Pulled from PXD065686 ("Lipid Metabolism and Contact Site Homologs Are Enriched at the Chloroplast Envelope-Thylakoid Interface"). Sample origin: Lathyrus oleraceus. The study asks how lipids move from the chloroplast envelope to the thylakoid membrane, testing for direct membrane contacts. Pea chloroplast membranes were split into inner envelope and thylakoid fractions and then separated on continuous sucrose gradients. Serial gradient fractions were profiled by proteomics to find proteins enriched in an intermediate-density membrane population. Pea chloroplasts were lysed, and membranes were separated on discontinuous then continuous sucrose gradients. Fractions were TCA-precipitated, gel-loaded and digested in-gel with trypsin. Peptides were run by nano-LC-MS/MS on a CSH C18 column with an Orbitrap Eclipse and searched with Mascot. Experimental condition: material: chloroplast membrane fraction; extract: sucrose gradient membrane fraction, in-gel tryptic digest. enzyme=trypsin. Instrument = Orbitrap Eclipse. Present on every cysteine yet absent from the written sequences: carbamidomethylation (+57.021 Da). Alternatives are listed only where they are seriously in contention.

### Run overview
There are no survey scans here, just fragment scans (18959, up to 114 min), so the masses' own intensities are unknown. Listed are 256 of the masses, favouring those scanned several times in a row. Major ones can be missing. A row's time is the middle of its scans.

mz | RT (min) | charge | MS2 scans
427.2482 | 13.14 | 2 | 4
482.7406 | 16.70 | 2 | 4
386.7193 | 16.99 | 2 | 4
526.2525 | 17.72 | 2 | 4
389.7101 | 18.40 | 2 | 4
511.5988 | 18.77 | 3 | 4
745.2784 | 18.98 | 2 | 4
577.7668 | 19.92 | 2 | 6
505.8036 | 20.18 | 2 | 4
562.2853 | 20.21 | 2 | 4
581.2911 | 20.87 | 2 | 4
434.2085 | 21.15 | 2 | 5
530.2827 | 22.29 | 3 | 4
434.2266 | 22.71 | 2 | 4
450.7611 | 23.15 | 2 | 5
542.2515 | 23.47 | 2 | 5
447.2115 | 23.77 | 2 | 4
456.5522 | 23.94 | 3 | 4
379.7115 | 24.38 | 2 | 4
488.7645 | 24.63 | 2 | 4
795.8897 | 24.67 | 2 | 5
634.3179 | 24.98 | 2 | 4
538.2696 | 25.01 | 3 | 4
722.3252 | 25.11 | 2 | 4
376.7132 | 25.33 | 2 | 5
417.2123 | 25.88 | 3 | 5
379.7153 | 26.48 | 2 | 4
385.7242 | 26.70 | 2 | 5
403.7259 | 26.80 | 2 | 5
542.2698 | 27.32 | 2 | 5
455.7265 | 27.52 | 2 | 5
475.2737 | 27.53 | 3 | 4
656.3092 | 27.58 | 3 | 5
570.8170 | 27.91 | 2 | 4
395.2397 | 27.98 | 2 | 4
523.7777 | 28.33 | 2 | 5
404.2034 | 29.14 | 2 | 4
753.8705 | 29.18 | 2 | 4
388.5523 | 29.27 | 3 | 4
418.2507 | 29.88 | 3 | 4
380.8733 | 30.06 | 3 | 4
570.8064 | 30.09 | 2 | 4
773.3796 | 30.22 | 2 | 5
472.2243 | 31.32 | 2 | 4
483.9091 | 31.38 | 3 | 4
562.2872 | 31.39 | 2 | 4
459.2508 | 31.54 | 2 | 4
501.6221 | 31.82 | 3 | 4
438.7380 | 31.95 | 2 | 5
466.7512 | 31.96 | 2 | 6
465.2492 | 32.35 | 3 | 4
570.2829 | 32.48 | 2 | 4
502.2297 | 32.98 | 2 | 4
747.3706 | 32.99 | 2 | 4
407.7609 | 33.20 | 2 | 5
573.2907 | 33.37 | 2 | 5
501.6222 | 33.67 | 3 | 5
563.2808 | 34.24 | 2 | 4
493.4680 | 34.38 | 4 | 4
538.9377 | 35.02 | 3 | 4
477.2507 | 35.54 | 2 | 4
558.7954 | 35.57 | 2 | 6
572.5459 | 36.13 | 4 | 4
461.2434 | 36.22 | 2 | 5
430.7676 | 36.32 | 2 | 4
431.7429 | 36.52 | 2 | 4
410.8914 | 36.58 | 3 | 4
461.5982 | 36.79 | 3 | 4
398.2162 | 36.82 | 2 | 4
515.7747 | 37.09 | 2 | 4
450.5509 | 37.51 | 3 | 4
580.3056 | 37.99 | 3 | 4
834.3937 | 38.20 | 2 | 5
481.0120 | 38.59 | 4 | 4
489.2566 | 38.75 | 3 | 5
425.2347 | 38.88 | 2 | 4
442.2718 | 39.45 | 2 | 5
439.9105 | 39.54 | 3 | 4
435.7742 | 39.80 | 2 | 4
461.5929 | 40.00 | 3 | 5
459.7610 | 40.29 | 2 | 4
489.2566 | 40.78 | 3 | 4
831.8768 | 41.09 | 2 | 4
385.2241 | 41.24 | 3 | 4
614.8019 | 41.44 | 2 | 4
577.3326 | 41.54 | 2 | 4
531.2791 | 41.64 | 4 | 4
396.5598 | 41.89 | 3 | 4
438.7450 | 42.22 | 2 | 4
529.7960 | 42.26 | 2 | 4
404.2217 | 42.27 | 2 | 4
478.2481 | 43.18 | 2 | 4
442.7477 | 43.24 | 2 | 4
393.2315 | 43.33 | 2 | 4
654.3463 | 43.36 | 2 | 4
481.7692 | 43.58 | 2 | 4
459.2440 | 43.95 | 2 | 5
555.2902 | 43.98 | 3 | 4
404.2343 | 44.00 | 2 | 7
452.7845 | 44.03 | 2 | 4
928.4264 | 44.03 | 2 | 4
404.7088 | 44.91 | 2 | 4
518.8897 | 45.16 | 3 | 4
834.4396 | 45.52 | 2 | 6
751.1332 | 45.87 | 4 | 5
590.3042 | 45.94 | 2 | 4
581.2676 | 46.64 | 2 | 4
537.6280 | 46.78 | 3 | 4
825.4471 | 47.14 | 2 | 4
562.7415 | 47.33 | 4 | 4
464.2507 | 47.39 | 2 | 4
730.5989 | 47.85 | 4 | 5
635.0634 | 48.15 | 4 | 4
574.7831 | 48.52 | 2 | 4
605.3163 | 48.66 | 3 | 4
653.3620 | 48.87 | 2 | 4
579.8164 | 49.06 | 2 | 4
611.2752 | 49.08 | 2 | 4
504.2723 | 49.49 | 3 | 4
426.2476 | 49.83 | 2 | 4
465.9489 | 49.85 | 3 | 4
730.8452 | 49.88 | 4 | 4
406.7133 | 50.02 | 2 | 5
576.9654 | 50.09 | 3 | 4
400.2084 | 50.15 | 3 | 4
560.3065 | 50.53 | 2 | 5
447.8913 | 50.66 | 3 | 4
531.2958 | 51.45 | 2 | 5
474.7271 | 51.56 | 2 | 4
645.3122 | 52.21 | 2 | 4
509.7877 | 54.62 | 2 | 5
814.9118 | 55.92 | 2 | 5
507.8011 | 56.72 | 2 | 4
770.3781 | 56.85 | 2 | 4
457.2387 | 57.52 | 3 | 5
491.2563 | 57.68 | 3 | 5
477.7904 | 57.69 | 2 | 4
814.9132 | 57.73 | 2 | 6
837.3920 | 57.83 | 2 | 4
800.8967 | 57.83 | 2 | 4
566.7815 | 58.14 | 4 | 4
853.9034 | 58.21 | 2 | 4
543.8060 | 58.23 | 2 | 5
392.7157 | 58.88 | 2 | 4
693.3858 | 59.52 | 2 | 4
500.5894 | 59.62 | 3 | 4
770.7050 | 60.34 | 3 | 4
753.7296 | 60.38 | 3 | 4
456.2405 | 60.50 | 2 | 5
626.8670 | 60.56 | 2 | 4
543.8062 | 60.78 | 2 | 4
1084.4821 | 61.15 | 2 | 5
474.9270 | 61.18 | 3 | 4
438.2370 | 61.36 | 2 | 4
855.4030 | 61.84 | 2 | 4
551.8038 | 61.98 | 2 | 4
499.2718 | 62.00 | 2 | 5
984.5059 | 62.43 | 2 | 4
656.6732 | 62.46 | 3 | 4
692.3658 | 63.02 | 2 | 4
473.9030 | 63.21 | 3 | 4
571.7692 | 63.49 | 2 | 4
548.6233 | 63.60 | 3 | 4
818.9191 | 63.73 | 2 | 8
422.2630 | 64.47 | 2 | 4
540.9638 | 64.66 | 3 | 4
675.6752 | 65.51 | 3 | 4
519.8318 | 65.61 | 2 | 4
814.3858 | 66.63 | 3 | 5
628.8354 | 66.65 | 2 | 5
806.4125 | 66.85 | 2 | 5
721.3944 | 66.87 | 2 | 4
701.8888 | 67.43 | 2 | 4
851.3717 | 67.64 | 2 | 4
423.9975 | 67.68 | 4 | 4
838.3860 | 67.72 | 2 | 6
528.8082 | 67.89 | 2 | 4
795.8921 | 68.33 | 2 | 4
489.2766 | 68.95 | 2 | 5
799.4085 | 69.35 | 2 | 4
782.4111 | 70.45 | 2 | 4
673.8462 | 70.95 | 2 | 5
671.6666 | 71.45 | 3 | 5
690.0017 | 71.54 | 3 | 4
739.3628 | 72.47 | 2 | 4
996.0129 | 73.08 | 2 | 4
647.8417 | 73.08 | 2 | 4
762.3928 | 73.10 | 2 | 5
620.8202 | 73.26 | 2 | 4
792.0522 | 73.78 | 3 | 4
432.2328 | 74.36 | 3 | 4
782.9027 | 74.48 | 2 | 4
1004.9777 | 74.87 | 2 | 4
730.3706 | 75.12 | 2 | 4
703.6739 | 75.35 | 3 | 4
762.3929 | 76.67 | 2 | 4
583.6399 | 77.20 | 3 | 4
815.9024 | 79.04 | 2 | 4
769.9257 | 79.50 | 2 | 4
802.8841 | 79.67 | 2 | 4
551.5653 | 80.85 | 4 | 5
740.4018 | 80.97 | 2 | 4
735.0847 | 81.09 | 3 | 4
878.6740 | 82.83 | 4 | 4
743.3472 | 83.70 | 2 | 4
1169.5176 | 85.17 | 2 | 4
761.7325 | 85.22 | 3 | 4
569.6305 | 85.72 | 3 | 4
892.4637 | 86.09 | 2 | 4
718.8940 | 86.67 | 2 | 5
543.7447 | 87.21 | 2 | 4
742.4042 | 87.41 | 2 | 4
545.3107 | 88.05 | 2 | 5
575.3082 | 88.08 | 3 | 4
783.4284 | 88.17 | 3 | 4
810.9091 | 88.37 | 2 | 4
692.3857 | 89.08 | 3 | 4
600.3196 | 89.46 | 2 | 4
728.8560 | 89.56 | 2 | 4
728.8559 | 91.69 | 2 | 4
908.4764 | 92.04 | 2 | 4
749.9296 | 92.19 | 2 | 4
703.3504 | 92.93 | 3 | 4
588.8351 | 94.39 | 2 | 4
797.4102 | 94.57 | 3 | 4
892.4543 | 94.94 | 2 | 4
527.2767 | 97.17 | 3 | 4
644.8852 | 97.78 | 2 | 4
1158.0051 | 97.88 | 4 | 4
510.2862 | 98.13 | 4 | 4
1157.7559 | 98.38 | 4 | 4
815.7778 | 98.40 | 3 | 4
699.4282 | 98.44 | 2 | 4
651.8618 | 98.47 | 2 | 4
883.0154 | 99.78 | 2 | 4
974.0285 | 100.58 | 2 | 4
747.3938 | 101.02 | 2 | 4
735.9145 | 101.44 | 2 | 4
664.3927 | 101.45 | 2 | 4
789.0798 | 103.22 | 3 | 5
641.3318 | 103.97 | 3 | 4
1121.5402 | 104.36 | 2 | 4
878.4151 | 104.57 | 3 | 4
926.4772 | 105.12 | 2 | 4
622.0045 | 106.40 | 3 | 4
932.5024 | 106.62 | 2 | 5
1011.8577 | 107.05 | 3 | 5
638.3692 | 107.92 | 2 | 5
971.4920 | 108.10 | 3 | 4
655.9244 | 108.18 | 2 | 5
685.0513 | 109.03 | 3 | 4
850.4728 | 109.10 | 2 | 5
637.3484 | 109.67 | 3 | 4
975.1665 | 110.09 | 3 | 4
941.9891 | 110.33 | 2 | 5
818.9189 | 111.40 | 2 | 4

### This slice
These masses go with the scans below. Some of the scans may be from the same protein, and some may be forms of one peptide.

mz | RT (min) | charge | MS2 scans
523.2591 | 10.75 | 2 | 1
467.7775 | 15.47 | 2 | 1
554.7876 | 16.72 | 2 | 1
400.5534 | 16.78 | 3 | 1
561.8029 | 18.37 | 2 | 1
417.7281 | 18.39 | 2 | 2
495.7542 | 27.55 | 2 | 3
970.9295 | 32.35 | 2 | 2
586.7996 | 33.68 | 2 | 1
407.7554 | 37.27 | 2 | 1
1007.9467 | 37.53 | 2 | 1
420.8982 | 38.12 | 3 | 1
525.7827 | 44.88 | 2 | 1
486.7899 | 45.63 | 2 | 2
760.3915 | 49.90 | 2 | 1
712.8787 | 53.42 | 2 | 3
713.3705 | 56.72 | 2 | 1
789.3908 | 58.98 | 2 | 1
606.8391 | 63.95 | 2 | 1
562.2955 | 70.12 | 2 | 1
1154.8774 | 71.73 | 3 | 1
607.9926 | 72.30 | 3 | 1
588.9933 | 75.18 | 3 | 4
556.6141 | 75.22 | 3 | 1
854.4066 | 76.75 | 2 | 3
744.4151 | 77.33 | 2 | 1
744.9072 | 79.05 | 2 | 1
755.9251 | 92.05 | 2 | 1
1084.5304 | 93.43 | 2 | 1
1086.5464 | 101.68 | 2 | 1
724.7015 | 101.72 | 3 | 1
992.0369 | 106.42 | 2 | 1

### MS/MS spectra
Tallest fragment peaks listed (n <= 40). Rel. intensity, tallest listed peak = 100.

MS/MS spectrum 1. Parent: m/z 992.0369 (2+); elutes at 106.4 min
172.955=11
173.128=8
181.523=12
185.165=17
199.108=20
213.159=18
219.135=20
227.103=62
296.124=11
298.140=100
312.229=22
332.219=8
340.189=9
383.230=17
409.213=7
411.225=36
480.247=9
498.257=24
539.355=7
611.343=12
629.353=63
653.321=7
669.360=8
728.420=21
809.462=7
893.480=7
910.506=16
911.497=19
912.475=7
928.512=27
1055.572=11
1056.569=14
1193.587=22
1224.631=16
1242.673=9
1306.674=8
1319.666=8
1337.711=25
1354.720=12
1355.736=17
Ion assignments:
- 185.17: a2
- 213.16: b2
- 219.14: y2
- 298.14: int(PEA)
- 312.23: b3
- 332.22: y3
- 340.19: int(LPE)
- 411.23: int(LPEA)
- 498.26: int(PEALS)
- 539.36: b5
- 611.34: y6-18
- 629.35: y6
- 809.46: b9-18
- 910.51: b10-18
- 928.51: b10
- 1055.57: y10
- 1056.57: y10 M+1
- 1337.71: b14-17
- 1354.72: b14
Possible identities:
1. VIVLNGSSGTPESLPEALSI (high)
Protein: Chaperone protein ClpC, chloroplastic (P35100)

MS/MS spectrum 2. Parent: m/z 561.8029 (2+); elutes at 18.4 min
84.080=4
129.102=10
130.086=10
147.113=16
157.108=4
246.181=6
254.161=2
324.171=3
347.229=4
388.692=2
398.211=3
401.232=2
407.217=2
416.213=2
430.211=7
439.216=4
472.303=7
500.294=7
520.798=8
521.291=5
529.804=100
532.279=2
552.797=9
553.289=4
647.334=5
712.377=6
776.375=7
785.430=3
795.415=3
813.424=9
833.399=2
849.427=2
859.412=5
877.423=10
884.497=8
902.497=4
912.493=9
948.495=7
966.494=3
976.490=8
Ion assignments:
- 84.08: immonium K-17
- 129.10: y1-18
- 130.09: y1-17
- 147.11: y1
- 246.18: y2
- 254.16: b2
- 324.17: b5(2+)
- 347.23: y3
- 388.69: b6(2+)
- 401.23: b3
- 430.21: b7-18(2+)
- 439.22: b7(2+)
- 472.30: a4
- 500.29: b4
- 529.80: p-64(2+)
- 552.80: p-18(2+)
- 553.29: p-17(2+)
- 647.33: b5
- 712.38: b6-64
- 776.38: b6
- 813.42: b7-64
- 849.43: a7
- 859.41: b7-18
- 877.42: b7
- 902.50: y8-64
- 912.49: b8-64
- 948.50: y8-18
- 966.49: y8
- 976.49: b8
Possible identities:
1. RPFVM[Oxidation]ETVK (very high)
Protein: 7-hydroxymethyl chlorophyll a reductase, chloroplastic (KIW84_063495, A0A9D4W8Y7)

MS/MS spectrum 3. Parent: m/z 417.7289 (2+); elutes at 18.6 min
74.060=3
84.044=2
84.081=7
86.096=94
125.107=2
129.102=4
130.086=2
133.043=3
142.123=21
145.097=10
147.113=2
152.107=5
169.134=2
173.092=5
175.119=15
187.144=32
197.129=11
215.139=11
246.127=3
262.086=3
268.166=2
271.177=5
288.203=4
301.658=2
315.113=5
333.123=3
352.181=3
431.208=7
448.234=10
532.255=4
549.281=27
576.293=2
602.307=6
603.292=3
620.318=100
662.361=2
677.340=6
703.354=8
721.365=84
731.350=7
Ion assignments:
- 74.06: immonium T
- 86.10: immonium L/I
- 133.04: immonium C(cam)
- 145.10: int(TA-28)
- 173.09: int(TA)
- 175.12: y1
- 187.14: a2
- 197.13: b2-18
- 215.14: b2
- 262.09: int(TC)
- 268.17: b3-18
- 271.18: y2-17
- 288.20: y2
- 301.66: y5-18(2+)
- 315.11: int(ATC-18)
- 333.12: int(ATC)
- 352.18: y6-18(2+)
- 431.21: y3-17
- 448.23: y3
- 532.26: y4-17
- 549.28: y4
- 602.31: y5-18
- 603.29: y5-17
- 620.32: y5
- 703.35: y6-18
- 721.37: y6
Possible identities:
1. ITATCIR (very high)
Protein: aspartate-semialdehyde dehydrogenase (KIW84_070154, A0A9D4VFF3)

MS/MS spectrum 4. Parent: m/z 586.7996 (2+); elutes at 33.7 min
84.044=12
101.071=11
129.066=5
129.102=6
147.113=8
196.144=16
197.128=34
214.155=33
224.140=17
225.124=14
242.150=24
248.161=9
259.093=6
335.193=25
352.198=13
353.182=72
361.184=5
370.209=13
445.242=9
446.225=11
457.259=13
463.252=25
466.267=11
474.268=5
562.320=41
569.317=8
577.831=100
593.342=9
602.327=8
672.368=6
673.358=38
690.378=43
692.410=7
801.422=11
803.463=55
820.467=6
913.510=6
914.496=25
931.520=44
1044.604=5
Ion assignments:
- 84.04: immonium E-18
- 101.07: immonium Q
- 259.09: b2
- 361.18: y3
- 474.27: y4
- 602.33: y5
- 673.36: y6
- 801.42: y7
Possible identities:
1. EELQAQIEGR (high)
Protein: Cytochrome c oxidase subunit 5b-2 (coxVb, Q0KKQ8)
Probably co-isolated: QLQLQVQSTK (2+, m/z 586.84): y1 147.11, b2 242.15, y2 248.16, y3 335.19, b3 370.21, y4 463.25, y5 562.32, y6 690.38, y7 803.46, y8 931.52, y9 1044.60

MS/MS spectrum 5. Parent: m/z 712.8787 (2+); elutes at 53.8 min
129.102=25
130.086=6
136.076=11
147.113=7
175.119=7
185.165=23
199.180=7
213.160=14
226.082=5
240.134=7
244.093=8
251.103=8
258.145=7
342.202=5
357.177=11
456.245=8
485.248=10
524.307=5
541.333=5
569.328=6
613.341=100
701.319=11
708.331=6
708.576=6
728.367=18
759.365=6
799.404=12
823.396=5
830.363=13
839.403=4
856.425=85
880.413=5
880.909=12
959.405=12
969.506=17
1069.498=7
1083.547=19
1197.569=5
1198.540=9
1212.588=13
Ion assignments:
- 175.12: y1
- 185.17: a2
- 213.16: b2
- 226.08: int(EN-18)
- 244.09: int(EN)
- 342.20: b3
- 357.18: int(LEN)
- 456.25: b4
- 541.33: a5
- 569.33: b5
- 613.34: y5
- 728.37: y6
- 799.40: y7
- 839.40: y8-17
- 856.43: y8
- 969.51: y9
- 1083.55: y10
- 1212.59: y11
Possible identities:
1. VLENLGADPNNIR (very high)
Protein: a variant or close relative of Chaperone protein ClpC, chloroplastic (P35100)

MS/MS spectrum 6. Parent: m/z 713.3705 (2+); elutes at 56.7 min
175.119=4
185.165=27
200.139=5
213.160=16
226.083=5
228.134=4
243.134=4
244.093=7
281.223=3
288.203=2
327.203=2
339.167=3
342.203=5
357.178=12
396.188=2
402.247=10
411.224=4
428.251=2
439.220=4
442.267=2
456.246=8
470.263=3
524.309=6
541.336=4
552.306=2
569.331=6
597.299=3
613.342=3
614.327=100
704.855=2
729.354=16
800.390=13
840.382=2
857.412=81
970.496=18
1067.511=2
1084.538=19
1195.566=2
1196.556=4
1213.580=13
Relative to scan 5, the neutral mass is about 0.98 Da heavier. Recurring here: scan 5's b2, b3, b4, b5 and y1. Shifted by that mass: that scan's y5 to 614.33, y6 to 729.35, y7 to 800.39, y8 to 857.41, y9 to 970.50.
Ion assignments:
- 175.12: y1
- 185.17: a2
- 200.14: int(NL-28)
- 213.16: b2
- 226.08: int(EN-18)
- 228.13: int(NL)
- 243.13: int(LE)
- 244.09: int(EN)
- 288.20: y2
- 339.17: int(LEN-18)
- 342.20: b3
- 357.18: int(LEN)
- 402.25: y3
- 428.25: a4
- 439.22: b4-17
- 456.25: b4
- 470.26: int(LENL)
- 541.34: a5
- 552.31: b5-17
- 569.33: b5
- 597.30: y5-17
- 614.33: y5
- 704.86: p-17(2+)
- 729.35: y6
- 800.39: y7
- 840.38: y8-17
- 857.41: y8
- 970.50: y9
- 1067.51: y10-17
- 1084.54: y10
- 1195.57: y11-18
- 1196.56: y11-17
- 1213.58: y11
Possible identities:
1. VLENLGADPN[Deamidated]NIR (high)
Protein: a variant or close relative of Chaperone protein ClpC, chloroplastic (P35100)

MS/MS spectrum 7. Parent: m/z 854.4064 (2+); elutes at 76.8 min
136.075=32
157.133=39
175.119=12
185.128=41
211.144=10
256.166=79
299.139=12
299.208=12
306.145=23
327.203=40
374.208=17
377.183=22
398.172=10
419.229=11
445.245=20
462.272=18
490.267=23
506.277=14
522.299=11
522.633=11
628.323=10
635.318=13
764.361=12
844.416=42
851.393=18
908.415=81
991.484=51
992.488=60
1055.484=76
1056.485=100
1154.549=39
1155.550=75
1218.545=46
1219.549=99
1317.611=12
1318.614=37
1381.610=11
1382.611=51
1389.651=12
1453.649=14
Ion assignments:
- 136.08: immonium Y
- 157.13: a2
- 175.12: y1
- 185.13: b2
- 256.17: b3
- 299.21: a4
- 306.15: int(AAY)
- 327.20: b4
- 398.17: int(AYY)
- 419.23: int(LAAY)
- 462.27: a5
- 490.27: b5
- 506.28: y4
- 635.32: y5
- 764.36: y6
- 844.42: y8-64
- 851.39: y7
- 908.42: y8
- 991.48: y9-64
- 992.49: y9-64 M+1
- 1055.48: y9
- 1056.49: y9 M+1
- 1154.55: y10-64
- 1218.55: y10
- 1317.61: y11-64
- 1381.61: y11
Possible identities:
1. ALAAYYFGSEEAM[Oxidation]IR (very high)
Protein: Chaperone protein ClpC, chloroplastic (P35100)

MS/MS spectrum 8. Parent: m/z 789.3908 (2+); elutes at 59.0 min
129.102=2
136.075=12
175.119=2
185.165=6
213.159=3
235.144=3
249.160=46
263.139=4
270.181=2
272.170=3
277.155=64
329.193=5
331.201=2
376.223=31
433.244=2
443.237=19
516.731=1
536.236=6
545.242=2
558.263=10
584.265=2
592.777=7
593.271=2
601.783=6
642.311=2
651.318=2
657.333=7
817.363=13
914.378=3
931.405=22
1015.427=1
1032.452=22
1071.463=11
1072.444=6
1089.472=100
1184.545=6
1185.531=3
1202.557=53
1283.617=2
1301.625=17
Ion assignments:
- 136.08: immonium Y
- 175.12: y1
- 185.17: int(VL-28)
- 213.16: int(VL)
- 235.14: int(YV-28)
- 249.16: a2
- 263.14: int(YV)
- 270.18: int(VLG)
- 272.17: y2
- 277.16: b2
- 329.19: y3
- 376.22: b3
- 433.24: int(YVLG)
- 443.24: y4
- 516.73: y9(2+)
- 536.24: y10-18(2+)
- 545.24: y10(2+)
- 558.26: y5
- 592.78: y11-18(2+)
- 593.27: y11-17(2+)
- 601.78: y11(2+)
- 642.31: y12-18(2+)
- 651.32: y12(2+)
- 657.33: y6
- 817.36: y7
- 914.38: y8-17
- 931.41: y8
- 1015.43: y9-17
- 1032.45: y9
- 1071.46: y10-18
- 1072.44: y10-17
- 1089.47: y10
- 1184.55: y11-18
- 1185.53: y11-17
- 1202.56: y11
- 1283.62: y12-18
- 1301.63: y12
Possible identities:
1. LYVLGTNCVDNGPR (very high)
Protein: 7-hydroxymethyl chlorophyll a reductase, chloroplastic (KIW84_063495, A0A9D4W8Y7)

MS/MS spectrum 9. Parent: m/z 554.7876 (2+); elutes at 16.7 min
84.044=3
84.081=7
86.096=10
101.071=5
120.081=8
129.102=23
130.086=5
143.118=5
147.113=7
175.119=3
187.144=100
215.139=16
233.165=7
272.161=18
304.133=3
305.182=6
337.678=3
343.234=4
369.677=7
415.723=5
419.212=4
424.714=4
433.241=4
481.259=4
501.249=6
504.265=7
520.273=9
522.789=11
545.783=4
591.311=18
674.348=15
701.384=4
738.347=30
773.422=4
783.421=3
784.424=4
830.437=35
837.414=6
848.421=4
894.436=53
Ion assignments:
- 84.04: immonium Q-17
- 84.08: immonium K-17
- 86.10: immonium L/I
- 101.07: immonium Q
- 129.10: y1-18
- 130.09: y1-17
- 147.11: y1
- 187.14: a2
- 215.14: b2
- 272.16: b3
- 304.13: int(GVM[Oxidation])
- 305.18: y3
- 337.68: y7-64(2+)
- 369.68: y7(2+)
- 419.21: y8(2+)
- 433.24: y4
- 504.27: y10(2+)
- 520.27: y5
- 522.79: p-64(2+)
- 545.78: p-18(2+)
- 591.31: y6
- 674.35: y7-64
- 738.35: y7
- 773.42: y8-64
- 830.44: y9-64
- 837.41: y8
- 894.44: y9
Possible identities:
1. TLGVM[Oxidation]ASQGTK (very high)
Protein: Protein DJ-1 C (KIW84_073214, A0A9D4VNJ2)

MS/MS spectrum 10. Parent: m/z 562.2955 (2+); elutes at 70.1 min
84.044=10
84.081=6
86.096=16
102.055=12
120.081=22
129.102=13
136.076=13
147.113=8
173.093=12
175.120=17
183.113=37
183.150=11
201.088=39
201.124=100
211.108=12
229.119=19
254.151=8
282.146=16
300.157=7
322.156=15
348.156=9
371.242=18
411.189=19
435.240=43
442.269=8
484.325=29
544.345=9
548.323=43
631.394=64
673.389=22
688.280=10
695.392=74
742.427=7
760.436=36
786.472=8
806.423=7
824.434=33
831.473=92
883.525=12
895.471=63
Ion assignments:
- 84.04: immonium E-18
- 86.10: immonium L/I
- 102.06: a1
- 120.08: immonium F
- 173.09: int(AE-28)
- 175.12: y1
- 201.09: int(AE)
- 201.12: a2
- 211.11: b2-18
- 229.12: b2
- 282.15: b3-18
- 300.16: b3
- 322.16: y2
- 348.16: int(AEF)
- 371.24: y3-64
- 411.19: b4-18
- 435.24: y3
- 484.33: y4-64
- 548.32: y4
- 631.39: y5-64
- 695.39: y5
- 760.44: y6-64
- 806.42: y6-18
- 824.43: y6
- 831.47: y7-64
- 895.47: y7
Possible identities:
1. EVAEFLLM[Oxidation]R (very high)
Protein: Protein DJ-1 C (KIW84_073214, A0A9D4VNJ2)

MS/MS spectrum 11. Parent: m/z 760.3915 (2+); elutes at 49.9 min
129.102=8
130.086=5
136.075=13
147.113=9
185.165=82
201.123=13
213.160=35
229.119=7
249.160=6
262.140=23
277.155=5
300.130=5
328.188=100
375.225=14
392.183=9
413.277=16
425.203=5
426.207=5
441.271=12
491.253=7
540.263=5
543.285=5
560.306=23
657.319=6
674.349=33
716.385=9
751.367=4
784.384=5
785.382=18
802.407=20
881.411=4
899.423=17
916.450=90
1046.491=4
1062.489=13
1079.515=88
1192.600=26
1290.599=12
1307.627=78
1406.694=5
Ion assignments:
- 129.10: y1-18
- 130.09: y1-17
- 136.08: immonium Y
- 147.11: y1
- 185.17: a2
- 201.12: int(DL-28)
- 213.16: b2
- 229.12: int(DL)
- 249.16: int(LY-28)
- 262.14: y2
- 277.16: int(LY)
- 300.13: int(QNG)
- 328.19: b3
- 375.23: y3
- 392.18: int(DLY)
- 413.28: a4
- 441.27: b4
- 491.25: int(VDLY)
- 540.26: y9(2+)
- 560.31: y5
- 657.32: y6-17
- 674.35: y6
- 785.38: y7-17
- 802.41: y7
- 899.42: y8-17
- 916.45: y8
- 1062.49: y9-17
- 1079.52: y9
- 1192.60: y10
- 1290.60: y11-17
- 1307.63: y11
- 1406.69: y12
Possible identities:
1. IVDLYNQNGQIDK (very high)
Protein: 7-hydroxymethyl chlorophyll a reductase, chloroplastic (KIW84_063495, A0A9D4W8Y7)

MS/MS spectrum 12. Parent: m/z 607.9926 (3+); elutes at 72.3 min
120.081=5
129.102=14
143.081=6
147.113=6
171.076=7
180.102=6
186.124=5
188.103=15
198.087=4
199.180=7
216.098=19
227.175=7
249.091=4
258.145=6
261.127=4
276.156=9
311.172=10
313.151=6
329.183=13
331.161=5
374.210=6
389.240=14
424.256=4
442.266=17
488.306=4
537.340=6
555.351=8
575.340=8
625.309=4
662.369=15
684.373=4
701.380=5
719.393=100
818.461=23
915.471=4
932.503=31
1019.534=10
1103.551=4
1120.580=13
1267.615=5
Ion assignments:
- 129.10: y1-18
- 147.11: y1
- 188.10: a2
- 198.09: b2-18
- 199.18: int(LL-28)
- 216.10: b2
- 227.18: int(LL)
- 249.09: int(M[Oxidation]T)
- 258.15: y2-18
- 261.13: int(IM[Oxidation])
- 276.16: y2
- 311.17: b3-18
- 329.18: b3
- 331.16: int(VGSS)
- 374.21: int(LIM[Oxidation])
- 389.24: y3
- 424.26: b4-18
- 442.27: b4
- 488.31: y4
- 537.34: b5-18
- 555.35: b5
- 575.34: y5
- 625.31: y12-18(2+)
- 662.37: y6
- 684.37: b6-18
- 701.38: y7-18
- 719.39: y7
- 818.46: y8
- 915.47: y9-17
- 932.50: y9
- 1019.53: y10
- 1103.55: y11-17
- 1120.58: y11
- 1267.62: y12
Possible identities:
1. NTLLIM[Oxidation]TSNVGSSVIEK (very high)
Protein: Chaperone protein ClpC, chloroplastic (P35100)

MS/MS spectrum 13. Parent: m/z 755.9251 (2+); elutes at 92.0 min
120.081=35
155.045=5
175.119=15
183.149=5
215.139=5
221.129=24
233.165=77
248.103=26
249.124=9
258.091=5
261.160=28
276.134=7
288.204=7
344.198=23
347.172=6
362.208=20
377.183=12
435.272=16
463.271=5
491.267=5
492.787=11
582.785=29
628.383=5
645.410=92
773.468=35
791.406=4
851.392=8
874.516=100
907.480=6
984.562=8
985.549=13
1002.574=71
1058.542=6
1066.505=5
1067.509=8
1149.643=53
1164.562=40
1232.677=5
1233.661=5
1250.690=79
Ion assignments:
- 120.08: immonium F
- 175.12: y1
- 215.14: int(IT)
- 221.13: int(TF-28)
- 233.17: a2
- 249.12: int(TF)
- 261.16: b2
- 276.13: int(FQ)
- 288.20: y2
- 344.20: b3-18
- 362.21: b3
- 377.18: int(TFQ)
- 435.27: y3
- 491.27: b4-18
- 492.79: y8-18(2+)
- 628.38: y5-17
- 645.41: y5
- 773.47: y6
- 874.52: y7
- 984.56: y8-18
- 985.55: y8-17
- 1002.57: y8
- 1149.64: y9
- 1232.68: y10-18
- 1233.66: y10-17
- 1250.69: y10
Possible identities:
1. FITFQTQPIFIR (very high)
Protein: DNA-directed RNA polymerase subunit beta'' (rpoC2, P12227)

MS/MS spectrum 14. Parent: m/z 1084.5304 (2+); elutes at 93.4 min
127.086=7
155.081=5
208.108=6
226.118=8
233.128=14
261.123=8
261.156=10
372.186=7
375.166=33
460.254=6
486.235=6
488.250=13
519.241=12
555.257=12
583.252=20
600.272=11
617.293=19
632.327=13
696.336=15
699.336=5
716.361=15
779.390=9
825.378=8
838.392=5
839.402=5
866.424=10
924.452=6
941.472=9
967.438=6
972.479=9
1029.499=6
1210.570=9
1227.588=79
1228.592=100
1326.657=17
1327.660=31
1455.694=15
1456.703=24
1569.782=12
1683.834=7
Ion assignments:
- 127.09: a2
- 155.08: b2
- 208.11: b3-18
- 226.12: b3
- 233.13: int(PY-28)
- 261.12: int(PY)
- 261.16: y2
- 372.19: y3-18
- 375.17: int(PYN)
- 486.24: b5
- 488.25: int(PYNL)
- 519.24: y4
- 583.25: b6-17
- 600.27: b6
- 617.29: int(PYNLE)
- 632.33: y5
- 696.34: b7-17
- 716.36: int(PYNLEV)
- 779.39: y6
- 825.38: b8-17
- 866.42: y7
- 924.45: b9-17
- 941.47: b9
- 1029.50: y8
- 1210.57: y10-17
- 1227.59: y10
- 1228.59: y10 M+1
- 1326.66: y11
- 1455.69: y12
- 1456.70: y12 M+1
Possible identities:
1. GPAPYNLEVPTYSFLEENK (very high)
Protein: quinol--cytochrome-c reductase (KIW84_033120, A0A9D4XW23)

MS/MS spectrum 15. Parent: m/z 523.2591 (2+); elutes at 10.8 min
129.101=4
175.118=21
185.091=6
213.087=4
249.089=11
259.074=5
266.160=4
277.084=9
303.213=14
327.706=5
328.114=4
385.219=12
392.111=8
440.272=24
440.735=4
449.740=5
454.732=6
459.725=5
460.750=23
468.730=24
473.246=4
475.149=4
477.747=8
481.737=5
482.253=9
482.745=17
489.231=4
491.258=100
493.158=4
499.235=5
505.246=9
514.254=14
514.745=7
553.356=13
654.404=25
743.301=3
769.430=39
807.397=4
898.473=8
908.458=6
Ion assignments:
- 175.12: y1
- 213.09: b2-64
- 249.09: a2
- 259.07: b2-18
- 266.16: int(HK)
- 277.08: b2
- 303.21: y2
- 327.71: y5(2+)
- 328.11: b3-64
- 385.22: y6(2+)
- 392.11: b3
- 440.27: y3
- 440.74: y7-18(2+)
- 449.74: y7(2+)
- 475.15: b4-18
- 491.26: p-64(2+)
- 493.16: b4
- 514.25: p-18(2+)
- 514.75: p-17(2+)
- 553.36: y4
- 654.40: y5
- 743.30: b6
- 769.43: y6
- 807.40: b7-64
- 898.47: y7
Possible identities:
1. M[Oxidation]EDTLHKR (very high)
Protein: Chaperone protein ClpC, chloroplastic (P35100)

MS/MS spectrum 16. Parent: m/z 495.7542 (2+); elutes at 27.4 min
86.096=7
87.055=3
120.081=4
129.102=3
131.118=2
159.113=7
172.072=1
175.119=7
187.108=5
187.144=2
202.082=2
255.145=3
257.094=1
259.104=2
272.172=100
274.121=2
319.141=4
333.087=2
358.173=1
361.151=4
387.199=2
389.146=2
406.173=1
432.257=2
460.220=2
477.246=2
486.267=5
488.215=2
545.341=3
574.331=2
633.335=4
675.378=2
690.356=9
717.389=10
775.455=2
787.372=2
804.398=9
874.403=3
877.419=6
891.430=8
Ion assignments:
- 86.10: immonium L/I
- 175.12: y1
- 274.12: b2
- 432.26: y4
- 545.34: y5
- 717.39: y7
- 877.42: y8
Possible identities:
1. ICGDIAVSR (very high)
Protein: protein-serine/threonine phosphatase (KIW84_052355, A0A9D5AF47)

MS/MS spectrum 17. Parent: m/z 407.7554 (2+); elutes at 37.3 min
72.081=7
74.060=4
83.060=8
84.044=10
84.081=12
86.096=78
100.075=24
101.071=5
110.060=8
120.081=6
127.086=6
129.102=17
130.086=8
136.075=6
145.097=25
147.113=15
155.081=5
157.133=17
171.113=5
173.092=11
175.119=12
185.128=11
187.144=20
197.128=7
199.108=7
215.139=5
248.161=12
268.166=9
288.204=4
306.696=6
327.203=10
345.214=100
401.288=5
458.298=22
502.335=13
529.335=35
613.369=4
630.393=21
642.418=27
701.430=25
Ion assignments:
- 74.06: immonium T
- 84.08: immonium K-17
- 86.10: immonium L/I
- 129.10: y1-18
- 130.09: y1-17
- 145.10: a2
- 147.11: y1
- 155.08: b2-18
- 157.13: int(LA-28)
- 171.11: int(PT-28)
- 173.09: b2
- 185.13: int(LA)
- 187.14: int(TL-28)
- 197.13: int(TL-18)
- 199.11: int(PT)
- 215.14: int(TL)
- 248.16: y2
- 268.17: b3-18
- 327.20: y3-18
- 345.21: y3
- 458.30: y4
- 529.34: y5
- 642.42: y6
Possible identities:
1. ATLALPTK (very high)
Protein: Biotin carboxyl carrier protein of acetyl-CoA carboxylase (KIW84_036079, A0A9D4Y3Z0)

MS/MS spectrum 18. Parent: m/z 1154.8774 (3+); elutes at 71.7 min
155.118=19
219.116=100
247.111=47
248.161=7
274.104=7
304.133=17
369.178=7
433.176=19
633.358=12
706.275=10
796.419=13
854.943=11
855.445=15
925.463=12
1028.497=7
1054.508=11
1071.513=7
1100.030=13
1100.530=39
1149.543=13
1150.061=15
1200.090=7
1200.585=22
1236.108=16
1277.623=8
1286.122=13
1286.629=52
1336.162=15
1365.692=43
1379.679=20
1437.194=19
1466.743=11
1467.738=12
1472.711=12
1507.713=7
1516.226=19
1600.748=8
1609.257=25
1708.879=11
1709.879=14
Ion assignments:
- 219.12: a2
- 247.11: b2
- 248.16: y2
- 274.10: int(GES)
- 304.13: b3
- 369.18: b4-64
- 433.18: b4
- 633.36: y6
- 706.28: b7
- 796.42: y7
- 854.94: y15(2+)
- 855.45: y15(2+) M+1
- 925.46: y8
- 1054.51: y9
- 1071.51: y20(2+)
- 1100.03: y21(2+)
- 1200.09: y23(2+)
- 1277.62: y25-17(2+)
- 1286.12: y25(2+)
- 1365.69: y12
- 1466.74: y13
- 1467.74: y13 M+1
- 1708.88: y15
- 1709.88: y15 M+1
Possible identities:
1. M[Oxidation]VGESADSVTATVGSGSSN[Deamidated]NKTPTLEEYGTNLTK (high)
Protein: Chaperone protein ClpC, chloroplastic (P35100)

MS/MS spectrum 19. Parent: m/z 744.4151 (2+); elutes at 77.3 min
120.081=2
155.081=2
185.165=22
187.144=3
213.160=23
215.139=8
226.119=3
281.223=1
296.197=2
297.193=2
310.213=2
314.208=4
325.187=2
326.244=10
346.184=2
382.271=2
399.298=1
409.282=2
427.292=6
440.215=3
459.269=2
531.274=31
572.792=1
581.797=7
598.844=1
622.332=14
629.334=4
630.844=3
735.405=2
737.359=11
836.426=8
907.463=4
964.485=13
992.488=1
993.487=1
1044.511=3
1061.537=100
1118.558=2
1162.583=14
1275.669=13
Ion assignments:
- 155.08: int(PG)
- 185.17: a2
- 187.14: int(LT-28)
- 213.16: b2
- 215.14: int(LT)
- 226.12: int(PGA)
- 296.20: int(VLT-18)
- 314.21: int(VLT)
- 325.19: int(PGAV)
- 326.24: b3
- 346.18: y3
- 399.30: a4
- 409.28: b4-18
- 427.29: b4
- 440.22: int(PGAVD)
- 459.27: y4
- 531.27: y10(2+)
- 572.79: y11-18(2+)
- 581.80: y11(2+)
- 622.33: y5
- 629.33: y12-18(2+)
- 735.41: p-18(2+)
- 737.36: y6
- 836.43: y7
- 907.46: y8
- 964.49: y9
- 1044.51: y10-17
- 1061.54: y10
- 1162.58: y11
- 1275.67: y12
Possible identities:
1. IVLTPGAVDYLNGR (very high)
Protein: Large ribosomal subunit protein uL4c (KIW84_046333, A0A9D4XMU7)

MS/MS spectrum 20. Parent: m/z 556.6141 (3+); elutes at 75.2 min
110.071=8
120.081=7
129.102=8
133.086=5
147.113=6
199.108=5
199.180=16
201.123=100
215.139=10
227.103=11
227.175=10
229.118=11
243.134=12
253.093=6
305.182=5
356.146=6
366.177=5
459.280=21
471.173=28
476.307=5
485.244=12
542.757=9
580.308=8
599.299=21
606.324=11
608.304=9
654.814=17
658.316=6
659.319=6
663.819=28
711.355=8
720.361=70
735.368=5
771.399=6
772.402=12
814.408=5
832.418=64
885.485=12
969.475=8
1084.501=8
Ion assignments:
- 110.07: immonium H
- 120.08: immonium F
- 129.10: y1-18
- 147.11: y1
- 199.11: int(PE-28)
- 199.18: int(IL-28)
- 201.12: a2
- 215.14: int(LE-28)
- 227.10: int(PE)
- 227.18: int(IL)
- 229.12: b2
- 243.13: int(LE)
- 253.09: int(DH)
- 305.18: y3
- 366.18: int(IDH)
- 485.24: y9(2+)
- 542.76: y10(2+)
- 599.30: y11(2+)
- 606.32: y6
- 654.81: y12-18(2+)
- 663.82: y12(2+)
- 711.36: y13-18(2+)
- 720.36: y13(2+)
- 735.37: y7
- 814.41: y8-18
- 832.42: y8
- 969.48: y9
- 1084.50: y10
Possible identities:
1. DILEIDHPEGPFGTK (very high)
Protein: Cytochrome c oxidase subunit 5b-2 (coxVb, Q0KKQ8)

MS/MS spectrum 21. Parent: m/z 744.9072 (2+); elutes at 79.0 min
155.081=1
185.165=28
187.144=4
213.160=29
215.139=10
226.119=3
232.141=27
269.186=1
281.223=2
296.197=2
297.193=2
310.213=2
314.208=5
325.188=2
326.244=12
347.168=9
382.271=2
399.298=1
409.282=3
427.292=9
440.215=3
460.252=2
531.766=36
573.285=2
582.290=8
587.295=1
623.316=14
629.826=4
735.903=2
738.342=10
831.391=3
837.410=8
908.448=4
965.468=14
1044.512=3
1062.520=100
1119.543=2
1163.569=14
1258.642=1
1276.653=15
Compared with scan 19, this peptide measures about 0.98 Da heavier. Shared peaks include that scan's b2, b3 and b4. Shifted by that mass: scan 19's y3 to 347.17, y4 to 460.25, y5 to 623.32, y6 to 738.34, y7 to 837.41.
Ion assignments:
- 155.08: int(PG)
- 185.17: a2
- 187.14: int(LT-28)
- 213.16: b2
- 215.14: int(LT)
- 226.12: int(PGA)
- 232.14: y2
- 296.20: int(VLT-18)
- 314.21: int(VLT)
- 325.19: int(PGAV)
- 326.24: b3
- 347.17: y3
- 399.30: a4
- 409.28: b4-18
- 427.29: b4
- 440.22: int(PGAVD)
- 460.25: y4
- 531.77: y10(2+)
- 573.29: y11-18(2+)
- 582.29: y11(2+)
- 623.32: y5
- 629.83: y12-18(2+)
- 735.90: p-18(2+)
- 738.34: y6
- 837.41: y7
- 908.45: y8
- 965.47: y9
- 1044.51: y10-18
- 1062.52: y10
- 1163.57: y11
- 1258.64: y12-18
- 1276.65: y12
Possible identities:
1. IVLTPGAVDYLN[Deamidated]GR (very high)
Protein: Large ribosomal subunit protein uL4c (KIW84_046333, A0A9D4XMU7)

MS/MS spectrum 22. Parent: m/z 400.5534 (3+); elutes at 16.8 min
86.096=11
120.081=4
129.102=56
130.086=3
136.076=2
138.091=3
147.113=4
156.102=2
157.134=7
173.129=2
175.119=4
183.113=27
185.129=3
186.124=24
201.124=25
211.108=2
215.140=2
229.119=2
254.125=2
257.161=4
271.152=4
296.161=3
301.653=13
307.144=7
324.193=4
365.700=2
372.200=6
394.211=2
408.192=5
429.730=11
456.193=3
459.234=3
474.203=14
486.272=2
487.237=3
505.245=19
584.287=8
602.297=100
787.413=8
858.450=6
Ion assignments:
- 86.10: immonium L/I
- 129.10: y1-18
- 130.09: y1-17
- 147.11: y1
- 157.13: int(LA-28)
- 185.13: int(LA)
- 186.12: int(GK)
- 201.12: a2
- 211.11: b2-18
- 229.12: b2
- 257.16: int(AGK)
- 296.16: int(PPT)
- 301.65: y5(2+)
- 307.14: y2
- 324.19: b3-18
- 365.70: y6(2+)
- 394.21: y7(2+)
- 408.19: y3
- 429.73: y8(2+)
- 456.19: int(PPTC)
- 486.27: y9(2+)
- 487.24: y4-18
- 505.25: y4
- 584.29: y5-18
- 602.30: y5
- 787.41: y7
- 858.45: y8
Possible identities:
1. EVLAGKPPTCK (very high)
Protein: aspartate-semialdehyde dehydrogenase (KIW84_070154, A0A9D4VFF3)

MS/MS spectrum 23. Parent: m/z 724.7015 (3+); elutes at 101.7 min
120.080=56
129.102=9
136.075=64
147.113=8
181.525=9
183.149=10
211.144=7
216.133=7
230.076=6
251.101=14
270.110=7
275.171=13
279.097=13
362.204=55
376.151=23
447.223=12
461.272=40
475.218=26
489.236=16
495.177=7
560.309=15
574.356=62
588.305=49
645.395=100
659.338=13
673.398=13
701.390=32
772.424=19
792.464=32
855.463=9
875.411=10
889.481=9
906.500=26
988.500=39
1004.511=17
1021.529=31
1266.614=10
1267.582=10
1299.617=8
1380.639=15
Ion assignments:
- 120.08: immonium F
- 129.10: y1-18
- 136.08: immonium Y
- 147.11: y1
- 183.15: a2
- 211.14: b2
- 230.08: int(DN)
- 251.10: int(YD-28)
- 275.17: y3
- 279.10: int(YD)
- 362.20: y4
- 376.15: int(PYD)
- 461.27: y5
- 475.22: int(PYDV)
- 489.24: b4
- 560.31: a5
- 574.36: y6
- 588.31: b5
- 645.40: y7
- 659.34: int(PYDVIA)
- 673.40: a6
- 701.39: b6
- 772.42: b7
- 792.46: y8
- 855.46: b8-18
- 889.48: y9-17
- 906.50: y9
- 988.50: b9
- 1004.51: y10-17
- 1021.53: y10
- 1299.62: y12
- 1380.64: b12
Possible identities:
1. LPYDVIATDYDNFALVSGAK (very high)
Protein: Lipocalin/cytosolic fatty-acid binding domain-containing protein (KIW84_020379, A0A9D4YAG4)

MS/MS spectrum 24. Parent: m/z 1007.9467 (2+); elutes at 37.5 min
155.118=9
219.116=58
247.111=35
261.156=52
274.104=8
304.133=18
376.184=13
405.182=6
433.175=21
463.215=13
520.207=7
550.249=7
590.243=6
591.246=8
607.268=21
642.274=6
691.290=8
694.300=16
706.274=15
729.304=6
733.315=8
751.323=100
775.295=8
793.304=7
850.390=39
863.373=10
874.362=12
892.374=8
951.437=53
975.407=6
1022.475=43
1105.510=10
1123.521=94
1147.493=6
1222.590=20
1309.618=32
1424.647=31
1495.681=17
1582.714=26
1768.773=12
Against scan 18, the neutral mass is about 1447.73 Da lighter. The peaks in common include scan 18's b2, b3, b4 and b7.
Ion assignments:
- 219.12: a2
- 247.11: b2
- 261.16: y2
- 274.10: int(GES)
- 304.13: b3
- 376.18: y3
- 405.18: a4
- 433.18: b4
- 463.22: y4
- 520.21: b5
- 550.25: y5
- 590.24: y6-17
- 591.25: b6
- 607.27: y6
- 642.27: b7-64
- 694.30: y7
- 706.27: b7
- 729.30: b8-64
- 733.32: y8-18
- 751.32: y8
- 775.30: b8-18
- 793.30: b8
- 850.39: y9
- 874.36: b9-18
- 892.37: b9
- 951.44: y10
- 975.41: b10-18
- 1022.48: y11
- 1105.51: y12-18
- 1123.52: y12
- 1147.49: b12-18
- 1222.59: y13
- 1309.62: y14
- 1424.65: y15
- 1495.68: y16
- 1582.71: y17
- 1768.77: y19
Possible identities:
1. M[Oxidation]VGESADSVTATVGSGSSN[Deamidated]NK (high)
Protein: Chaperone protein ClpC, chloroplastic (P35100)

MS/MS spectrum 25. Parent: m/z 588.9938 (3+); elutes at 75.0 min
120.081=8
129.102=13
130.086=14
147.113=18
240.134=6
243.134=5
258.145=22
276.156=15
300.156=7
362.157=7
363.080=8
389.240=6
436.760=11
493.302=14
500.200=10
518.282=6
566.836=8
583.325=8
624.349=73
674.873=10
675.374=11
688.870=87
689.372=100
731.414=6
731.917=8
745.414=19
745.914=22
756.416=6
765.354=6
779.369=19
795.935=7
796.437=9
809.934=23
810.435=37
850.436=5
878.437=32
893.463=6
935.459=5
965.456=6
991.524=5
Ion assignments:
- 120.08: immonium F
- 129.10: y1-18
- 130.09: y1-17
- 147.11: y1
- 243.13: int(EI)
- 258.15: y2-18
- 276.16: y2
- 389.24: y3
- 436.76: b7(2+)
- 493.30: b8(2+)
- 518.28: y4
- 566.84: b9(2+)
- 624.35: b10(2+)
- 688.87: b11(2+)
- 689.37: b11(2+) M+1
- 745.41: b12(2+)
- 745.91: b12(2+) M+1
- 756.42: b6-17
- 795.94: y13-18(2+)
- 796.44: y13-18(2+) M+1
- 809.93: b13(2+)
- 810.44: b13(2+) M+1
- 893.46: y7
Possible identities:
1. RRPYTVVLFDEIEK (very high)
Protein: Chaperone protein ClpC, chloroplastic (P35100)

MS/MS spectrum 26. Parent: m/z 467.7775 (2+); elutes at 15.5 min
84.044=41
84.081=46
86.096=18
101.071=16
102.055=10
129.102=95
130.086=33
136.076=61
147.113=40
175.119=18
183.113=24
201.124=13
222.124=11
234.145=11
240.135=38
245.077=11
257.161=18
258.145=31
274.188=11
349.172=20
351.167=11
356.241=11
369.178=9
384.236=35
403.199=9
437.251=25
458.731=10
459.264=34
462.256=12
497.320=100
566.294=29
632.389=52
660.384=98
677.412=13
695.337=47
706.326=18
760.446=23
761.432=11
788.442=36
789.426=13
Ion assignments:
- 84.04: immonium Q-17
- 84.08: immonium K-17
- 86.10: immonium L/I
- 101.07: immonium Q
- 129.10: y1-18
- 130.09: y1-17
- 136.08: immonium Y
- 147.11: y1
- 257.16: y2-18
- 258.15: y2-17
- 356.24: a3
- 384.24: b3
- 459.26: p-17(2+)
- 497.32: b4
- 632.39: a5
- 660.38: b5
- 760.45: a6
- 788.44: b6
Possible identities:
1. RNILYQK (very high)
Protein: GST N-terminal domain-containing protein (KIW84_062223, A0A9D4W6H8)

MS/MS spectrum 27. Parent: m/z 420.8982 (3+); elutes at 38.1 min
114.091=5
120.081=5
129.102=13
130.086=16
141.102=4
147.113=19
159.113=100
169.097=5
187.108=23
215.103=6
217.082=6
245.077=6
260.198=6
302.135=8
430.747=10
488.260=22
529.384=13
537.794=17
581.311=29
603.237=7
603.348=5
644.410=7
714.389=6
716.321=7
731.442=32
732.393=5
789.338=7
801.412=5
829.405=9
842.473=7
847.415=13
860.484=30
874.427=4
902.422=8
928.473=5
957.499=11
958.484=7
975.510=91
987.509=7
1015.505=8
Ion assignments:
- 129.10: y1-18
- 130.09: y1-17
- 147.11: y1
- 159.11: a2
- 169.10: b2-18
- 187.11: b2
- 215.10: int(VD)
- 217.08: int(ES)
- 245.08: int(DE)
- 260.20: y2
- 302.14: int(SVD)
- 430.75: y7(2+)
- 488.26: y8(2+)
- 529.38: y4
- 537.79: y9(2+)
- 581.31: y10(2+)
- 644.41: y5
- 731.44: y6
- 842.47: y7-18
- 860.48: y7
- 957.50: y8-18
- 958.48: y8-17
- 975.51: y8
Possible identities:
1. VSVDESDRLLK (high)
2. VSVDESDRLIK (very low)
The sequence fits with Ile and with Leu.
Protein: a variant or close relative of Chaperone protein ClpC, chloroplastic (P35100)

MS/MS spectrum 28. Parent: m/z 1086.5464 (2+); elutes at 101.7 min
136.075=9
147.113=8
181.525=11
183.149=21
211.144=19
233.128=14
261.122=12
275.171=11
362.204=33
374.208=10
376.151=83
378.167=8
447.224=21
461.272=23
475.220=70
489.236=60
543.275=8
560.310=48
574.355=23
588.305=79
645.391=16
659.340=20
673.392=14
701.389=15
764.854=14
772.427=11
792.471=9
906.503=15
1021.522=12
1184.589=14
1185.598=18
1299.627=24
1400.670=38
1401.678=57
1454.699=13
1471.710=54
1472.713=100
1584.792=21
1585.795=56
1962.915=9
The same neutral mass as scan 23, at another charge and at about the same time. Recurring here: scan 23's y4, y5, y6, y7, y8, y9, y10 and y12.
Ion assignments:
- 136.08: immonium Y
- 147.11: y1
- 183.15: a2
- 211.14: b2
- 233.13: int(PY-28)
- 261.12: int(PY)
- 275.17: y3
- 362.20: y4
- 374.21: b3
- 376.15: int(PYD)
- 378.17: int(YDV)
- 461.27: y5
- 475.22: int(PYDV)
- 489.24: b4
- 560.31: a5
- 574.36: y6
- 588.31: b5
- 645.39: y7
- 659.34: int(PYDVIA)
- 673.39: a6
- 701.39: b6
- 772.43: b7
- 792.47: y8
- 906.50: y9
- 1021.52: y10
- 1184.59: y11
- 1185.60: y11 M+1
- 1299.63: y12
- 1400.67: y13
- 1401.68: y13 M+1
- 1454.70: y14-17
- 1471.71: y14
- 1584.79: y15
Possible identities:
1. LPYDVIATDYDNFALVSGAK (very high)
Protein: Lipocalin/cytosolic fatty-acid binding domain-containing protein (KIW84_020379, A0A9D4YAG4)

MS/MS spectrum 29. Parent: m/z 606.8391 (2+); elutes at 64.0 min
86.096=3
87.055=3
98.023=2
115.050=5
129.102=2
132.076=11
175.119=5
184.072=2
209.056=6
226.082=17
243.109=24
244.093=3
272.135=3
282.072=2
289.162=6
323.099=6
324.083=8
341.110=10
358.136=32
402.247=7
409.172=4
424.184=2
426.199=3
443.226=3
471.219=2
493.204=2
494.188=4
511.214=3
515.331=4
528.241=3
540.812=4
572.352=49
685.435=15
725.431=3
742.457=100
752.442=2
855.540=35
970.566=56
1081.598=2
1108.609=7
Ion assignments:
- 86.10: immonium L/I
- 87.06: a1
- 175.12: y1
- 226.08: b2-17
- 243.11: b2
- 244.09: int(QD)
- 272.14: y2-17
- 289.16: y2
- 341.11: b3-17
- 358.14: b3
- 402.25: y3
- 443.23: a4
- 471.22: b4
- 511.21: b5-17
- 515.33: y4
- 528.24: b5
- 540.81: y10-18(2+)
- 572.35: y5
- 685.44: y6
- 725.43: y7-17
- 742.46: y7
- 855.54: y8
- 970.57: y9
- 1081.60: y10-17
Possible identities:
1. NQDIGIGLINR (very high)
Protein: DNA-directed RNA polymerase subunit beta'' (rpoC2, P12227)

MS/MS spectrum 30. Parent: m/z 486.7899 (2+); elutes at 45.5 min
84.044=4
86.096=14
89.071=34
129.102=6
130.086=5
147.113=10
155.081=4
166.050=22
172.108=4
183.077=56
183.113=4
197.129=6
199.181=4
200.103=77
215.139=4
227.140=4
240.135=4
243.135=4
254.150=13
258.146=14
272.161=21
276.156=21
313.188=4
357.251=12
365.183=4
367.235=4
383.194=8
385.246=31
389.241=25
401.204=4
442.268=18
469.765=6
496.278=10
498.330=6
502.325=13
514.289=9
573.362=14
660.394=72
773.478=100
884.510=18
Ion assignments:
- 84.04: immonium E-18
- 86.10: immonium L/I
- 129.10: y1-18
- 130.09: y1-17
- 147.11: y1
- 172.11: a2
- 183.08: b2-17
- 200.10: b2
- 215.14: int(IE-28)
- 243.14: int(IE)
- 254.15: int(ISA-18)
- 258.15: y2-18
- 272.16: int(ISA)
- 276.16: y2
- 313.19: b3
- 383.19: b4-17
- 385.25: int(ISAL)
- 389.24: y3
- 442.27: y8-18(2+)
- 502.33: y4
- 573.36: y5
- 660.39: y6
- 773.48: y7
- 884.51: y8-17
Possible identities:
1. AQISALIEK (very high)
Protein: Chaperone protein ClpC, chloroplastic (P35100)

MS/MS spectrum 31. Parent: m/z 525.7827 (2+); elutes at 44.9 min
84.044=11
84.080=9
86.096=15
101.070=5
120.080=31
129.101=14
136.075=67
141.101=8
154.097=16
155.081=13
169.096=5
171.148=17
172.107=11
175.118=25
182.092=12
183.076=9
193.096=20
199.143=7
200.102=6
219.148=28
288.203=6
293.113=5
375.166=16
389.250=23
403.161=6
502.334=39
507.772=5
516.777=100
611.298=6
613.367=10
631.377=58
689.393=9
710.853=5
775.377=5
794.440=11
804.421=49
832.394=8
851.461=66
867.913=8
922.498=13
Ion assignments:
- 84.04: immonium E-18
- 86.10: immonium L/I
- 101.07: a1
- 136.08: immonium Y
- 172.11: a2
- 175.12: y1
- 182.09: b2-18
- 183.08: b2-17
- 200.10: b2
- 288.20: y2
- 293.11: int(YE)
- 389.25: y3
- 403.16: b4-17
- 502.33: y4
- 516.78: p-18(2+)
- 613.37: y5-18
- 631.38: y5
- 794.44: y6
- 851.46: y7
- 922.50: y8
Possible identities:
1. QAGYELTIR (very high)
Protein: Biotin carboxyl carrier protein of acetyl-CoA carboxylase (KIW84_036079, A0A9D4Y3Z0)

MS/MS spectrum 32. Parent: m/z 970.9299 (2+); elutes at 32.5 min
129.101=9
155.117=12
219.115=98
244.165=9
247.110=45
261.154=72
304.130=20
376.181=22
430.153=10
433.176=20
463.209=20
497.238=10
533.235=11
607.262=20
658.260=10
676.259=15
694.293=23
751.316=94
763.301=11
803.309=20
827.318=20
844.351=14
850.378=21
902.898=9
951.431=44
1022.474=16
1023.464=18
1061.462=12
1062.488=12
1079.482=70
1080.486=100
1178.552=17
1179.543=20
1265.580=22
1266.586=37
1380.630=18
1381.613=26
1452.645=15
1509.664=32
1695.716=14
Ion assignments:
- 129.10: y1-18
- 219.12: a2
- 247.11: b2
- 261.15: y2
- 304.13: b3
- 376.18: y3
- 433.18: b4
- 463.21: y4
- 607.26: y6
- 658.26: b7-18
- 676.26: b7
- 694.29: y7
- 751.32: y8
- 763.30: b8
- 844.35: b9-18
- 850.38: y9
- 951.43: y10
- 1022.47: y11
- 1061.46: y12-18
- 1062.49: y12-17
- 1079.48: y12
- 1178.55: y13
- 1265.58: y14
- 1380.63: y15
Possible identities:
1. M[Oxidation]VGEGADSVGATVGSGSSN[Deamidated]NK (high)
Protein: a variant or close relative of Chaperone protein ClpC, chloroplastic (P35100)

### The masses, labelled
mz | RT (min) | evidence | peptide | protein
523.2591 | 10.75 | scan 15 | M[Oxidation]EDTLHKR | Chaperone protein ClpC, chloroplastic (P35100)
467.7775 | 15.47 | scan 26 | RNILYQK | GST N-terminal domain-containing protein (A0A9D4W6H8)
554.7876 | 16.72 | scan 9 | TLGVM[Oxidation]ASQGTK | Protein DJ-1 C (A0A9D4VNJ2)
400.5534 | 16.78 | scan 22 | EVLAGKPPTCK | aspartate-semialdehyde dehydrogenase (A0A9D4VFF3)
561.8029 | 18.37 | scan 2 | RPFVM[Oxidation]ETVK | 7-hydroxymethyl chlorophyll a reductase, chloroplastic (A0A9D4W8Y7)
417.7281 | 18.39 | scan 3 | ITATCIR | aspartate-semialdehyde dehydrogenase (A0A9D4VFF3)
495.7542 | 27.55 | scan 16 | ICGDIAVSR | protein-serine/threonine phosphatase (A0A9D5AF47)
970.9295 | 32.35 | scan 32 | M[Oxidation]VGEGADSVGATVGSGSSN[Deamidated]NK | a variant or close relative of Chaperone protein ClpC, chloroplastic (P35100)
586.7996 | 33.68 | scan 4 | EELQAQIEGR | coxVb
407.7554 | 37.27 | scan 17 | ATLALPTK | Biotin carboxyl carrier protein of acetyl-CoA carboxylase (A0A9D4Y3Z0)
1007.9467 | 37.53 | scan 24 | M[Oxidation]VGESADSVTATVGSGSSN[Deamidated]NK | Chaperone protein ClpC, chloroplastic (P35100)
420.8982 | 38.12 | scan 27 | VSVDESDRLLK | a variant or close relative of Chaperone protein ClpC, chloroplastic (P35100)
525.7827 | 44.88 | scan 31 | QAGYELTIR | Biotin carboxyl carrier protein of acetyl-CoA carboxylase (A0A9D4Y3Z0)
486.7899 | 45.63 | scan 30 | AQISALIEK | Chaperone protein ClpC, chloroplastic (P35100)
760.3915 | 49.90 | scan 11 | IVDLYNQNGQIDK | 7-hydroxymethyl chlorophyll a reductase, chloroplastic (A0A9D4W8Y7)
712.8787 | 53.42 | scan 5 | VLENLGADPNNIR | a variant or close relative of Chaperone protein ClpC, chloroplastic (P35100)
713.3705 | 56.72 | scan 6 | VLENLGADPN[Deamidated]NIR | a variant or close relative of Chaperone protein ClpC, chloroplastic (P35100)
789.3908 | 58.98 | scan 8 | LYVLGTNCVDNGPR | 7-hydroxymethyl chlorophyll a reductase, chloroplastic (A0A9D4W8Y7)
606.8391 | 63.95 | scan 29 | NQDIGIGLINR | rpoC2
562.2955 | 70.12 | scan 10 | EVAEFLLM[Oxidation]R | Protein DJ-1 C (A0A9D4VNJ2)
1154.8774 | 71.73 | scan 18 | M[Oxidation]VGESADSVTATVGSGSSN[Deamidated]NKTPTLEEYGTNLTK | Chaperone protein ClpC, chloroplastic (P35100)
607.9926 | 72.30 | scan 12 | NTLLIM[Oxidation]TSNVGSSVIEK | Chaperone protein ClpC, chloroplastic (P35100)
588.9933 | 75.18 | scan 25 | RRPYTVVLFDEIEK | Chaperone protein ClpC, chloroplastic (P35100)
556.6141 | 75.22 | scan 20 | DILEIDHPEGPFGTK | coxVb
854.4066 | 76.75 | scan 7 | ALAAYYFGSEEAM[Oxidation]IR | Chaperone protein ClpC, chloroplastic (P35100)
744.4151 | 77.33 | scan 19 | IVLTPGAVDYLNGR | Large ribosomal subunit protein uL4c (A0A9D4XMU7)
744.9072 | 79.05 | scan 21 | IVLTPGAVDYLN[Deamidated]GR | Large ribosomal subunit protein uL4c (A0A9D4XMU7)
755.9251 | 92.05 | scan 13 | FITFQTQPIFIR | rpoC2
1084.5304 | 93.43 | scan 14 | GPAPYNLEVPTYSFLEENK | quinol--cytochrome-c reductase (A0A9D4XW23)
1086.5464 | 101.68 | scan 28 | LPYDVIATDYDNFALVSGAK | Lipocalin/cytosolic fatty-acid binding domain-containing protein (A0A9D4YAG4)
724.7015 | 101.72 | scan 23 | LPYDVIATDYDNFALVSGAK | Lipocalin/cytosolic fatty-acid binding domain-containing protein (A0A9D4YAG4)
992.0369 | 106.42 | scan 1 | VIVLNGSSGTPESLPEALSI | Chaperone protein ClpC, chloroplastic (P35100)

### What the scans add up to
- Scans 1, 5, 6, 7, 12, 15, 18, 24, 25, 27, 30 and 32: 11 peptides of Chaperone protein ClpC, chloroplastic (P35100) or of its close relatives.
- Scans 2, 8 and 11: 3 peptides of 7-hydroxymethyl chlorophyll a reductase, chloroplastic (KIW84_063495, A0A9D4W8Y7). These scans cover residues 216-229, 352-360 and 433-445 of its 450 residues.
- Scans 3 and 22: 2 peptides of aspartate-semialdehyde dehydrogenase (KIW84_070154, A0A9D4VFF3). These scans cover residues 218-228 and 272-278 of its 377 residues.
- Scans 4 and 20: 2 peptides of Cytochrome c oxidase subunit 5b-2 (coxVb, Q0KKQ8). These scans cover residues 63-87 of its 155 residues.
- Scans 9 and 10: 2 peptides of Protein DJ-1 C (KIW84_073214, A0A9D4VNJ2). These scans cover residues 233-241 and 301-311 of its 450 residues.
- Scans 13 and 29: 2 peptides of DNA-directed RNA polymerase subunit beta'' (rpoC2, P12227). These scans cover residues 60-82 of its 1163 residues.
- Scans 17 and 31: 2 peptides of Biotin carboxyl carrier protein of acetyl-CoA carboxylase (KIW84_036079, A0A9D4Y3Z0). These scans cover residues 143-151 and 199-206 of its 289 residues.